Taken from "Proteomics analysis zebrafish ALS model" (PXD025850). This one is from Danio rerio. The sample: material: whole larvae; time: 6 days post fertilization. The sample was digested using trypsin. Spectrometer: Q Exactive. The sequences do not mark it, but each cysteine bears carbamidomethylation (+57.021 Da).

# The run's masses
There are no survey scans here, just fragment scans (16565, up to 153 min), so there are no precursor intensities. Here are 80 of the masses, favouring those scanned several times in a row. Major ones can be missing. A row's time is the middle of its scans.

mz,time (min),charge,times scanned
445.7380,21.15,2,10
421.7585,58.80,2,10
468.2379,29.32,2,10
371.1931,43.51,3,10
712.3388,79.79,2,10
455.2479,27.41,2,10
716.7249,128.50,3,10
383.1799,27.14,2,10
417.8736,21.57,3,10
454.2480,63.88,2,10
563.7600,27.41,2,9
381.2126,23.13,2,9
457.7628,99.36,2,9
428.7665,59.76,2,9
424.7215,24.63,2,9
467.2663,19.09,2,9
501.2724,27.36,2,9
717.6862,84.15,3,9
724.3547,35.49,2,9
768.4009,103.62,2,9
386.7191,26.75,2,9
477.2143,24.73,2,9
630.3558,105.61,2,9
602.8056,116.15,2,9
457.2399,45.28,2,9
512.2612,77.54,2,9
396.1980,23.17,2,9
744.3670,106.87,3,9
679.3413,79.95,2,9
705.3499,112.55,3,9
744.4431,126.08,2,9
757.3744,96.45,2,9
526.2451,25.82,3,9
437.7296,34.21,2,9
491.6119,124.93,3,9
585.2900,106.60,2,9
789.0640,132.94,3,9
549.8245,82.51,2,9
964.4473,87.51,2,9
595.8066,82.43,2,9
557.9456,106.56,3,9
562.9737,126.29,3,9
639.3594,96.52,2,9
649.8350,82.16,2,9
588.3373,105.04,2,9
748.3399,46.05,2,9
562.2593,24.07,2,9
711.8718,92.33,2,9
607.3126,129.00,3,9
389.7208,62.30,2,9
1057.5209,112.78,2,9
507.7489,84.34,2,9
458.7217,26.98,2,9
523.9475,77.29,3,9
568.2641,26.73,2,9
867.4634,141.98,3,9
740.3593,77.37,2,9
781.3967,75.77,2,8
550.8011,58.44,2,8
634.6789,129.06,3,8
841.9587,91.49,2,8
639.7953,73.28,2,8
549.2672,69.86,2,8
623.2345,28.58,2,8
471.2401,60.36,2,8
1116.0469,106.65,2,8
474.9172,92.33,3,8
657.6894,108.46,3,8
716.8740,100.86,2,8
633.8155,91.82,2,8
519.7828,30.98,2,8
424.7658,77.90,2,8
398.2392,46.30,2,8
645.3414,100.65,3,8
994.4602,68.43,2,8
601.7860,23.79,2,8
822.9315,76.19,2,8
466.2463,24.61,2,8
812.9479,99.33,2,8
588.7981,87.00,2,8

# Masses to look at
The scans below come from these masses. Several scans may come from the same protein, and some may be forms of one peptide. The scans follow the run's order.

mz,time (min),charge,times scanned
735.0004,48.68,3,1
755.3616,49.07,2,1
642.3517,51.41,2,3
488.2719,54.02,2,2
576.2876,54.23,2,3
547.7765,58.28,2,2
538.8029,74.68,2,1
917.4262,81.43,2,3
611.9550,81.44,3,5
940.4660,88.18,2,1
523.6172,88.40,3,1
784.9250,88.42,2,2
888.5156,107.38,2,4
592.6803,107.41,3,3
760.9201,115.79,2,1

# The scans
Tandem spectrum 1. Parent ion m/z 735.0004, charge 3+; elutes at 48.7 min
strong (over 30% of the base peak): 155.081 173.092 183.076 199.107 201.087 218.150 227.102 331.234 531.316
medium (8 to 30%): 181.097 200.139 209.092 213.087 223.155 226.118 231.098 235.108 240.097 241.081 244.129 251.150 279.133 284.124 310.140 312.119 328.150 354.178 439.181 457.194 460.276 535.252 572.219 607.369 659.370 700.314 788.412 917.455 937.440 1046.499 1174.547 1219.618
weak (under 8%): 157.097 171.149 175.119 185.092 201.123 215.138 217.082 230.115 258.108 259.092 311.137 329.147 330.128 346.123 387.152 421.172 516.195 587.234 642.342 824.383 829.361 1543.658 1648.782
Peaks accounted for: [(218.150, "y2"), (331.234, "y3"), (460.276, "y4"), (531.316, "y5"), (659.370, "y6"), (788.412, "y7"), (917.455, "y8"), (1046.499, "y9"), (1174.547, "y10"), (824.383, "y14^2+"), (937.440, "y16^2+"), (201.087, "b2"), (330.128, "b3"), (200.139, "y2-18"), (201.123, "y2-17"), (642.342, "y6-17"), (183.076, "b2-18"), (312.119, "b3-18"), (173.092, "a2"), (199.107, "int EP-28"), (209.092, "int EP-18"), (213.087, "int ET-18"), (227.102, "int EP"), (230.115, "int QE-28"), (231.098, "int ET"), (240.097, "int QE-18"), (241.081, "int EE-18"), (244.129, "int DK"), (258.108, "int QE"), (259.092, "int EE"), (310.140, "int PET-18"), (311.137, "int EQA-18"), (328.150, "int PET"), (329.147, "int EQA"), (346.123, "int TED"), (387.152, "int QEE"), (457.194, "int EPET"), (516.195, "int QEEE"), (572.219, "int PETED"), (700.314, "int PETEDK")]
Proposed peptide: EAEPETEDKQEEEQAEIAK - 0.99

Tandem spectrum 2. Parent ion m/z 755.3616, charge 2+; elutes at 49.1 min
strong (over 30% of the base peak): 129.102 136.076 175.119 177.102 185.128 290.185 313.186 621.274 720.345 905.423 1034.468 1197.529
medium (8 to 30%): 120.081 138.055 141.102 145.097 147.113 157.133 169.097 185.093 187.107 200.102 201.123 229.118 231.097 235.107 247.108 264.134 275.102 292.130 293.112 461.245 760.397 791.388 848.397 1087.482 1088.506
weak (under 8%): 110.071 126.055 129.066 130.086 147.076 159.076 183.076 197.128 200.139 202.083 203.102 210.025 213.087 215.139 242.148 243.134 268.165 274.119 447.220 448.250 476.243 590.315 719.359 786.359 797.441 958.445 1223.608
Peaks accounted for: [(175.119, "y1"), (461.245, "y4"), (621.274, "y5"), (720.345, "y6"), (791.388, "y7"), (848.397, "y8"), (905.423, "y9"), (1034.468, "y10"), (1197.529, "y11"), (185.128, "b2"), (313.186, "b3"), (157.133, "a2"), (129.066, "int GA"), (200.102, "int AQ"), (264.134, "int QY-28"), (275.102, "int YE-18"), (292.130, "int QY"), (293.112, "int YE"), (136.076, "immonium Y")]
Proposed peptide: IAQYEGGAVCSQAR - 0.99

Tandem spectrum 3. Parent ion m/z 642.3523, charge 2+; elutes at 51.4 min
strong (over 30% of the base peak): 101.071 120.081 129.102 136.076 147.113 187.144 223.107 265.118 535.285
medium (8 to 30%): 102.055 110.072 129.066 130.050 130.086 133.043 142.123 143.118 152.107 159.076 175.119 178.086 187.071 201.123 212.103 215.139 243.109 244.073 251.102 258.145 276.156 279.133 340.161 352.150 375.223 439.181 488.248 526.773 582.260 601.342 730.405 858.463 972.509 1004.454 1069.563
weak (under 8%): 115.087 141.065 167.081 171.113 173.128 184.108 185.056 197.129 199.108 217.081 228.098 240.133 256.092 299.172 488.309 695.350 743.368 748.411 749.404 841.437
Peaks accounted for: [(147.113, "y1"), (276.156, "y2"), (375.223, "y3"), (488.309, "y4"), (730.405, "y6"), (858.463, "y7"), (972.509, "y8"), (1069.563, "y9"), (535.285, "y9^2+"), (215.139, "b2"), (129.102, "y1-18"), (130.086, "y1-17"), (258.145, "y2-18"), (841.437, "y7-17"), (526.773, "y9-17^2+"), (197.129, "b2-18"), (187.144, "a2"), (340.161, "int PNQ"), (582.260, "int PNQNQ"), (695.350, "int PNQNQL"), (101.071, "immonium Q"), (102.055, "immonium E")]
Proposed peptide: LTPNQNQLVEK - 0.99

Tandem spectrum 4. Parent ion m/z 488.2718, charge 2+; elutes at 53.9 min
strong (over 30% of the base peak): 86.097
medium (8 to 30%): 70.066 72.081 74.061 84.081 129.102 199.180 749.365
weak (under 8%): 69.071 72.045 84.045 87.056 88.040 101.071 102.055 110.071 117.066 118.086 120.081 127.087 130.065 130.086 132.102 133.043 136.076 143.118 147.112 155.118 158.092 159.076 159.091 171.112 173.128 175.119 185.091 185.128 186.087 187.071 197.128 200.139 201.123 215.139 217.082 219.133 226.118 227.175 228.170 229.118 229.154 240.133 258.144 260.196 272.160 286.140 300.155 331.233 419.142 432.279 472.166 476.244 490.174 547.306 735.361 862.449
Peaks accounted for: [(147.112, "y1"), (260.196, "y2"), (331.233, "y3"), (432.279, "y4"), (547.306, "y5"), (749.365, "y7"), (862.449, "y8"), (227.175, "b2"), (129.102, "y1-18"), (130.086, "y1-17"), (199.180, "a2"), (173.128, "int LS-28"), (185.128, "int AL"), (201.123, "int LS"), (217.082, "int DT"), (419.142, "int SDDT"), (74.061, "immonium T"), (84.081, "immonium K-17"), (86.097, "immonium L/I"), (88.040, "immonium D")]
Proposed peptide: ILSDDTALK - 0.99

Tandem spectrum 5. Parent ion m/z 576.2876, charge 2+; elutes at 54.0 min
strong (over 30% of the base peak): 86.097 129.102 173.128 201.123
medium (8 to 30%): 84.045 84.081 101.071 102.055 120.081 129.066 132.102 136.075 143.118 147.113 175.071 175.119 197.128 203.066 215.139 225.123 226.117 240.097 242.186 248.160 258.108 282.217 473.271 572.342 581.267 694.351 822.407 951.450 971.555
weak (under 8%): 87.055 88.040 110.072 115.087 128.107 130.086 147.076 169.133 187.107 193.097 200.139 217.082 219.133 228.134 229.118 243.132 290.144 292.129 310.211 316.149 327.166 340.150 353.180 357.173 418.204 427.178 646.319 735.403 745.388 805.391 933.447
Peaks accounted for: [(175.119, "y1"), (581.267, "y4"), (694.351, "y5"), (822.407, "y6"), (951.450, "y7"), (201.123, "b2"), (933.447, "y7-18"), (173.128, "a2"), (84.045, "immonium E-18"), (86.097, "immonium L/I"), (88.040, "immonium D"), (101.071, "immonium Q"), (102.055, "immonium E"), (136.075, "immonium Y")]
Proposed peptide: SLEQLDQYR - 0.99

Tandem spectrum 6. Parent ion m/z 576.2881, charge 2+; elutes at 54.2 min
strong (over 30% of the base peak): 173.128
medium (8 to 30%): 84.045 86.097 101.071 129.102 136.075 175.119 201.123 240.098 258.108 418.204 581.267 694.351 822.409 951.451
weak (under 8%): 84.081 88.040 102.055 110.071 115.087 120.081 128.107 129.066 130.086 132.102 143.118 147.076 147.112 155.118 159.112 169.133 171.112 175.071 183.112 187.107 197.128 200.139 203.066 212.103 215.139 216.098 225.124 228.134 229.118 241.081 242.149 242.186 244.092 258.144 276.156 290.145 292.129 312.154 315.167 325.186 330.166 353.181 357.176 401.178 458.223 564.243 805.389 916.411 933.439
Same precursor as scan 5 and at about the same time. Recurring here: that scan's b2, y1, y4, y5, y6 and y7.
Peaks accounted for: [(175.119, "y1"), (581.267, "y4"), (694.351, "y5"), (822.409, "y6"), (951.451, "y7"), (201.123, "b2"), (330.166, "b3"), (458.223, "b4"), (564.243, "y4-17"), (805.389, "y6-17"), (933.439, "y7-18"), (183.112, "b2-18"), (312.154, "b3-18"), (173.128, "a2"), (216.098, "int DQ-28"), (229.118, "int LD"), (240.098, "int EQ-18"), (242.149, "int QL"), (244.092, "int DQ"), (258.108, "int EQ"), (292.129, "int QY"), (357.176, "int QLD"), (84.045, "immonium E-18"), (86.097, "immonium L/I"), (88.040, "immonium D"), (101.071, "immonium Q"), (102.055, "immonium E"), (136.075, "immonium Y")]
Proposed peptide: SLEQLDQYR - 0.99

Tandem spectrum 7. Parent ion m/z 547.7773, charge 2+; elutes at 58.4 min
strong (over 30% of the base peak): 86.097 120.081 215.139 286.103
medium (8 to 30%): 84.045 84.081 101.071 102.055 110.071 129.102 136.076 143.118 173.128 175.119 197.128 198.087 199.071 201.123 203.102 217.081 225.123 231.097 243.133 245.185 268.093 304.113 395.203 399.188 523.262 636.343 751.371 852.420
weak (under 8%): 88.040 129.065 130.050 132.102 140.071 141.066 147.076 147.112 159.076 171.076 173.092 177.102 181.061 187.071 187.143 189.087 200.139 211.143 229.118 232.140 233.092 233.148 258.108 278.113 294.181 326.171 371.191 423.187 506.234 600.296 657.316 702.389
Peaks accounted for: [(175.119, "y1"), (232.140, "y2"), (395.203, "y3"), (523.262, "y4"), (636.343, "y5"), (751.371, "y6"), (852.420, "y7"), (243.133, "b2"), (506.234, "y4-17"), (225.123, "b2-18"), (326.171, "b3-18"), (102.055, "a1"), (215.139, "a2"), (84.045, "immonium E-18"), (86.097, "immonium L/I"), (88.040, "immonium D"), (101.071, "immonium Q"), (136.076, "immonium Y")]
Proposed peptide: ELTDIQYGR - 0.99

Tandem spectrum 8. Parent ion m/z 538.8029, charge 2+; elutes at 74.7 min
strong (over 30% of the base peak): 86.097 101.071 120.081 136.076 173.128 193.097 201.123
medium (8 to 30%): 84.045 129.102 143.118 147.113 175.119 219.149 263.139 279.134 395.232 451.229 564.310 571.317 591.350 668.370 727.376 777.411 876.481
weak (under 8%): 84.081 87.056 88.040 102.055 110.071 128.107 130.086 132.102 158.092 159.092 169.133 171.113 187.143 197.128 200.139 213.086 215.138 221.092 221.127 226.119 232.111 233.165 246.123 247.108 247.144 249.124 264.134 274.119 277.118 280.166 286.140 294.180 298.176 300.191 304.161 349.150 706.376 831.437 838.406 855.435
Peaks accounted for: [(147.113, "y1"), (294.180, "y2"), (395.232, "y3"), (591.350, "y5"), (706.376, "y6"), (777.411, "y7"), (876.481, "y8"), (201.123, "b2"), (300.191, "b3"), (129.102, "y1-18"), (130.086, "y1-17"), (173.128, "a2"), (143.118, "int VA-28"), (169.133, "int PV-28"), (171.113, "int VA"), (197.128, "int PV"), (213.086, "int DP"), (221.127, "int TF-28"), (249.124, "int TF"), (280.166, "int PVT-18"), (286.140, "int VAD"), (298.176, "int PVT"), (84.081, "immonium K-17"), (86.097, "immonium L/I"), (88.040, "immonium D"), (120.081, "immonium F")]
Proposed peptide: SIVADPVTFK - 0.99
Probably mixed in: GYQYIFER (2+, m/z 538.26): y1 175.119, b2 221.092, y2 304.161, b3 349.150, y3 451.229, y4 564.310, y5 727.376, y6 855.435

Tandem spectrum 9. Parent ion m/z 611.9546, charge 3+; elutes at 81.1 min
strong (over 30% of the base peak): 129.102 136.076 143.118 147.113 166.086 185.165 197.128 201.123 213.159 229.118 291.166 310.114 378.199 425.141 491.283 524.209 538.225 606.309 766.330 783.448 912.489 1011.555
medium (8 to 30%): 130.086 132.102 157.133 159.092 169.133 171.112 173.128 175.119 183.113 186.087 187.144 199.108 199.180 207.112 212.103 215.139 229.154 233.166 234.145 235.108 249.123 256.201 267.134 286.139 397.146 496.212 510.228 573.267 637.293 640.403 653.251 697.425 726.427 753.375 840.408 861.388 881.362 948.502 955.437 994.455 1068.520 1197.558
Peaks accounted for: [(147.113, "y1"), (234.145, "y2"), (291.166, "y3"), (378.199, "y4"), (491.283, "y5"), (606.309, "y6"), (753.375, "y7"), (840.408, "y8"), (955.437, "y9"), (1068.520, "y10"), (1197.558, "y11"), (229.118, "b2"), (286.139, "b3"), (538.225, "b5"), (637.293, "b6"), (766.330, "b7"), (994.455, "b9"), (129.102, "y1-18"), (130.086, "y1-17"), (201.123, "a2"), (510.228, "a5"), (310.114, "int GDH"), (425.141, "int DGDH")]
Proposed peptide: IDGDHVELDSFDISGSK - 0.99

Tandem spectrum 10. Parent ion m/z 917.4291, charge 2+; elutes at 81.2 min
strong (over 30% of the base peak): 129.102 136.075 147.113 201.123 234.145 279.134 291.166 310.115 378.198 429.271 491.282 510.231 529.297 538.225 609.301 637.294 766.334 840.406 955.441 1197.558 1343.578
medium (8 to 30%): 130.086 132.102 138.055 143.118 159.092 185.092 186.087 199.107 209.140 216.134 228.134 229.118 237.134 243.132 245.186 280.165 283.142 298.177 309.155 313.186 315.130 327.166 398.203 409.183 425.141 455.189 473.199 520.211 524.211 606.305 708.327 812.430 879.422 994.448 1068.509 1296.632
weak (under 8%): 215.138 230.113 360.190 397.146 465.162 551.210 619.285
Same neutral mass as scan 9, in a different charge state and at about the same time. Shared peaks include scan 9's y2, y3, y4, y5, y6, y8, y9 and y11.
Peaks accounted for: [(147.113, "y1"), (234.145, "y2"), (291.166, "y3"), (378.198, "y4"), (491.282, "y5"), (606.305, "y6"), (840.406, "y8"), (955.441, "y9"), (1197.558, "y11"), (1296.632, "y12"), (229.118, "b2"), (538.225, "b5"), (637.294, "b6"), (766.334, "b7"), (879.422, "b8"), (994.448, "b9"), (1343.578, "b12"), (129.102, "y1-18"), (130.086, "y1-17"), (216.134, "y2-18"), (360.190, "y4-18"), (520.211, "b5-18"), (619.285, "b6-18"), (201.123, "a2"), (510.231, "a5"), (609.301, "a6"), (209.140, "int HV-28"), (215.138, "int EL-28"), (237.134, "int HV"), (243.132, "int EL"), (310.115, "int GDH"), (409.183, "int GDHV"), (425.141, "int DGDH"), (465.162, "int DSFD")]
Proposed peptide: IDGDHVELDSFDISGSK - 0.99

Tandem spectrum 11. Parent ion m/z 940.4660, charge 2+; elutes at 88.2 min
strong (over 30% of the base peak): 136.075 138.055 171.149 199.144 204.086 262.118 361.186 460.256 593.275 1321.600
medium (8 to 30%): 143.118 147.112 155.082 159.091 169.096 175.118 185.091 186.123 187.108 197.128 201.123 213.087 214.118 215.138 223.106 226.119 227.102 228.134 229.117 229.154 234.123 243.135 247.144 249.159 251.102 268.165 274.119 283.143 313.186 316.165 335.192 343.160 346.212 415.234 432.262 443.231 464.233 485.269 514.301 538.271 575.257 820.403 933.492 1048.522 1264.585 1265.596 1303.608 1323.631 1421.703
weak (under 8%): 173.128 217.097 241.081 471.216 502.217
Peaks accounted for: [(147.112, "y1"), (335.192, "y3"), (464.233, "y4"), (593.275, "y5"), (820.403, "y7"), (933.492, "y8"), (1048.522, "y9"), (1264.585, "y11"), (1321.600, "y12"), (199.144, "b2"), (346.212, "b3"), (460.256, "b4"), (1303.608, "y12-18"), (443.231, "b4-17"), (171.149, "a2"), (432.262, "a4"), (343.160, "int DIN"), (361.186, "int VFN"), (1265.596, "y11 isotope")]
Proposed peptide: VVFNVGTDDINIEETSK - 0.99

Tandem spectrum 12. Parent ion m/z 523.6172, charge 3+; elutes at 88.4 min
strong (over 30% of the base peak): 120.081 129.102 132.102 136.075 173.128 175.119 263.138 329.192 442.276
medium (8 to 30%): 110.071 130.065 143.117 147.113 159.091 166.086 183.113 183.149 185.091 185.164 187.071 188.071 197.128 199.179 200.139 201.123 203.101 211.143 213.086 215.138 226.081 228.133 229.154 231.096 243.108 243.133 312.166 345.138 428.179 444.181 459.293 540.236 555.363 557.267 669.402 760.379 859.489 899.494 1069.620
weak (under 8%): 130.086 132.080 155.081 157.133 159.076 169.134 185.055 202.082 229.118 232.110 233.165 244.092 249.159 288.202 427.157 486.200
Peaks accounted for: [(175.119, "y1"), (329.192, "y3"), (442.276, "y4"), (555.363, "y5"), (669.402, "y6"), (899.494, "y8"), (202.082, "b2"), (444.181, "b4"), (557.267, "b5"), (312.166, "y3-17"), (185.055, "b2-17"), (427.157, "b4-17"), (540.236, "b5-17"), (345.138, "int TEN")]
Proposed peptide: SNQNLITENLLPGR - 0.99

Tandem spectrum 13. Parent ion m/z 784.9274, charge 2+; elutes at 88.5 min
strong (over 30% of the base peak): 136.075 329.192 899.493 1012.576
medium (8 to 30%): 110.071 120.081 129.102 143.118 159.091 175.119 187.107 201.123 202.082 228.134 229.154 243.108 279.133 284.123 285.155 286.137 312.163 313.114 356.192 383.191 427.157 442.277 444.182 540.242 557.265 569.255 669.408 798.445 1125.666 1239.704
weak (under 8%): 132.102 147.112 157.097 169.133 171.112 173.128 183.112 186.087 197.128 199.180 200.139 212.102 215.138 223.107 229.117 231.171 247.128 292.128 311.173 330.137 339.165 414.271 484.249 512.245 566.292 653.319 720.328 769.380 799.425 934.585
Same neutral mass as scan 12, at another charge and at about the same time. The peaks in common include scan 12's b2, b4, b5, y1, y3, y4, y6 and y8.
Peaks accounted for: [(175.119, "y1"), (329.192, "y3"), (442.277, "y4"), (669.408, "y6"), (798.445, "y7"), (899.493, "y8"), (1012.576, "y9"), (1125.666, "y10"), (1239.704, "y11"), (202.082, "b2"), (330.137, "b3"), (444.182, "b4"), (557.265, "b5"), (312.163, "y3-17"), (313.114, "b3-17"), (427.157, "b4-17"), (540.242, "b5-17"), (653.319, "b6-17"), (197.128, "int IT-18"), (200.139, "int NL-28"), (215.138, "int IT"), (228.134, "int NL"), (243.108, "int NQ"), (356.192, "int QNL")]
Proposed peptide: SNQNLITENLLPGR - 0.90

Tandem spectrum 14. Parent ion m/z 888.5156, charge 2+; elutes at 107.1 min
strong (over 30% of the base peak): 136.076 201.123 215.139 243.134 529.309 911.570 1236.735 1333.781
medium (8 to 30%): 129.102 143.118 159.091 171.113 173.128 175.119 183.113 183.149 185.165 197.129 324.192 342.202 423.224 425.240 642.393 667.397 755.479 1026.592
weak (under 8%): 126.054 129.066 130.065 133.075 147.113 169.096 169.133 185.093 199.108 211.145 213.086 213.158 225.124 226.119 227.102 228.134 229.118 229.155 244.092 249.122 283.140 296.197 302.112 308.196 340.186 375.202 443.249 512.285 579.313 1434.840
Peaks accounted for: [(175.119, "y1"), (529.309, "y5"), (642.393, "y6"), (755.479, "y7"), (911.570, "y9"), (1026.592, "y10"), (1236.735, "y12"), (1333.781, "y13"), (667.397, "y13^2+"), (1434.840, "y14"), (243.134, "b2"), (342.202, "b3"), (443.249, "b4"), (512.285, "y5-17"), (225.124, "b2-18"), (324.192, "b3-18"), (425.240, "b4-18"), (215.139, "a2"), (171.113, "int TP-28"), (173.128, "int VT-28"), (183.113, "int VT-18"), (183.149, "int PL-28"), (185.165, "int LV-28"), (199.108, "int TP"), (201.123, "int VT"), (211.145, "int PL"), (213.158, "int LV"), (229.118, "int LD"), (308.196, "int PPL"), (423.224, "int PPLD"), (579.313, "int PPLDGV")]
Proposed peptide: ELVTPPLDGVILPGVTR - 0.99

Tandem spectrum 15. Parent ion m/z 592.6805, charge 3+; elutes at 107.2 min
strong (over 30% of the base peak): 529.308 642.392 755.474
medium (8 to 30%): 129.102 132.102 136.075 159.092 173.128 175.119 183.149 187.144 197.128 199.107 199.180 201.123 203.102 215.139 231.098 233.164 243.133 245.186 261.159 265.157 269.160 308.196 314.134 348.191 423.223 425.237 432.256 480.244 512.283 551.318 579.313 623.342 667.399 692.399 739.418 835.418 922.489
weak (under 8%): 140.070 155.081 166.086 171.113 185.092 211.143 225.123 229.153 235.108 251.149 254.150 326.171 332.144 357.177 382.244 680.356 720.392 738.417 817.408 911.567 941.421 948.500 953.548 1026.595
Same neutral mass as scan 14, in a different charge state and at about the same time. Shared peaks include scan 14's b2, y1, y5, y6, y7, y9, y10 and y13^2+.
Peaks accounted for: [(175.119, "y1"), (432.256, "y4"), (529.308, "y5"), (265.157, "y5^2+"), (642.392, "y6"), (755.474, "y7"), (911.567, "y9"), (1026.595, "y10"), (667.399, "y13^2+"), (243.133, "b2"), (922.489, "b9"), (512.283, "y5-17"), (225.123, "b2-18"), (425.237, "b4-18"), (215.139, "a2"), (254.150, "int PGV"), (308.196, "int PPL"), (326.171, "int PLD"), (423.223, "int PPLD"), (480.244, "int PPLDG"), (579.313, "int PPLDGV")]
Proposed peptide: ELVTPPLDGVILPGVTR - 0.99

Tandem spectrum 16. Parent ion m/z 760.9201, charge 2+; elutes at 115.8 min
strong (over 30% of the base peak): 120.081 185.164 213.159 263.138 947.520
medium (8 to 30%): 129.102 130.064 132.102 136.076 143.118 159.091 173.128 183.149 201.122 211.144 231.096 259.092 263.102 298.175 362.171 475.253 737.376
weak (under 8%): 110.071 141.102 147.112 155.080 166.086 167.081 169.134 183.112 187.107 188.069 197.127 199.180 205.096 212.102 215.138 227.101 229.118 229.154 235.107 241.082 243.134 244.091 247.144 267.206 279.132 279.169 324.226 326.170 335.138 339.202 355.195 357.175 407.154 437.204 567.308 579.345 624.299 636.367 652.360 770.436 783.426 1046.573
Peaks accounted for: [(147.112, "y1"), (624.299, "y5"), (737.376, "y6"), (947.520, "y8"), (1046.573, "y9"), (213.159, "b2"), (475.253, "b4"), (129.102, "y1-18"), (201.122, "y2-17"), (185.164, "a2"), (169.134, "int VP-28"), (183.149, "int PI-28"), (197.127, "int VP"), (211.144, "int PI"), (235.107, "int YA"), (244.091, "int NE"), (247.144, "int VF"), (263.102, "int FD"), (324.226, "int PIL"), (357.175, "int LNE"), (362.171, "int VFD"), (407.154, "int NEY"), (567.308, "int PILNE"), (120.081, "immonium F"), (136.076, "immonium Y")]
Proposed peptide: LVFDVPILNEYAK - 0.99

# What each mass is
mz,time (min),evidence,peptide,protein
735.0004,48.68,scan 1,EAEPETEDKQEEEQAEIAK,ryr1b
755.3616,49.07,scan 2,IAQYEGGAVCSQAR,ryr1b
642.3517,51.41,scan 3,LTPNQNQLVEK,ryr1b
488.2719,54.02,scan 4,ILSDDTALK,rad23b
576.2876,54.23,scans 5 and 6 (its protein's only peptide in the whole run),SLEQLDQYR,irag2 (rests on one peptide)
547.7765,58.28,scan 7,ELTDIQYGR,bcat2
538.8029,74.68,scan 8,SIVADPVTFK,nrxn1a (or a close relative)
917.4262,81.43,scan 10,IDGDHVELDSFDISGSK,atp2a1l
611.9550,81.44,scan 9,IDGDHVELDSFDISGSK,atp2a1l
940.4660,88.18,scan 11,VVFNVGTDDINIEETSK,nrxn1a
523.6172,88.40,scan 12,SNQNLITENLLPGR,ryr1b
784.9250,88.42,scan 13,SNQNLITENLLPGR,ryr1b
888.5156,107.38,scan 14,ELVTPPLDGVILPGVTR,bcat2
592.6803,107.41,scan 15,ELVTPPLDGVILPGVTR,bcat2
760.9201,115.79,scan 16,LVFDVPILNEYAK,ryr1b

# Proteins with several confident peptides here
- Scans 1, 2, 3, 12, 13 and 16: 5 peptides of Ryanodine receptor 1 (ryr1b, A0A8M6YTI2). These scans cover residues 253-266, 623-636, 984-994, 2655-2667 and 4556-4574 of its 5109 residues.
- Scans 7, 14 and 15: 2 peptides of Branched-chain-amino-acid aminotransferase, mitochondrial isoform X1 (bcat2, A0AC58ILX1). These scans cover residues 376-392 and 469-477 of its 487 residues.
- Scans 8 and 11: 2 peptides of Neurexin-1a (nrxn1a, A1XQX0). These scans cover residues 890-899 and 1178-1194 of its 1491 residues. 1 of the peptides could also come from a close relative.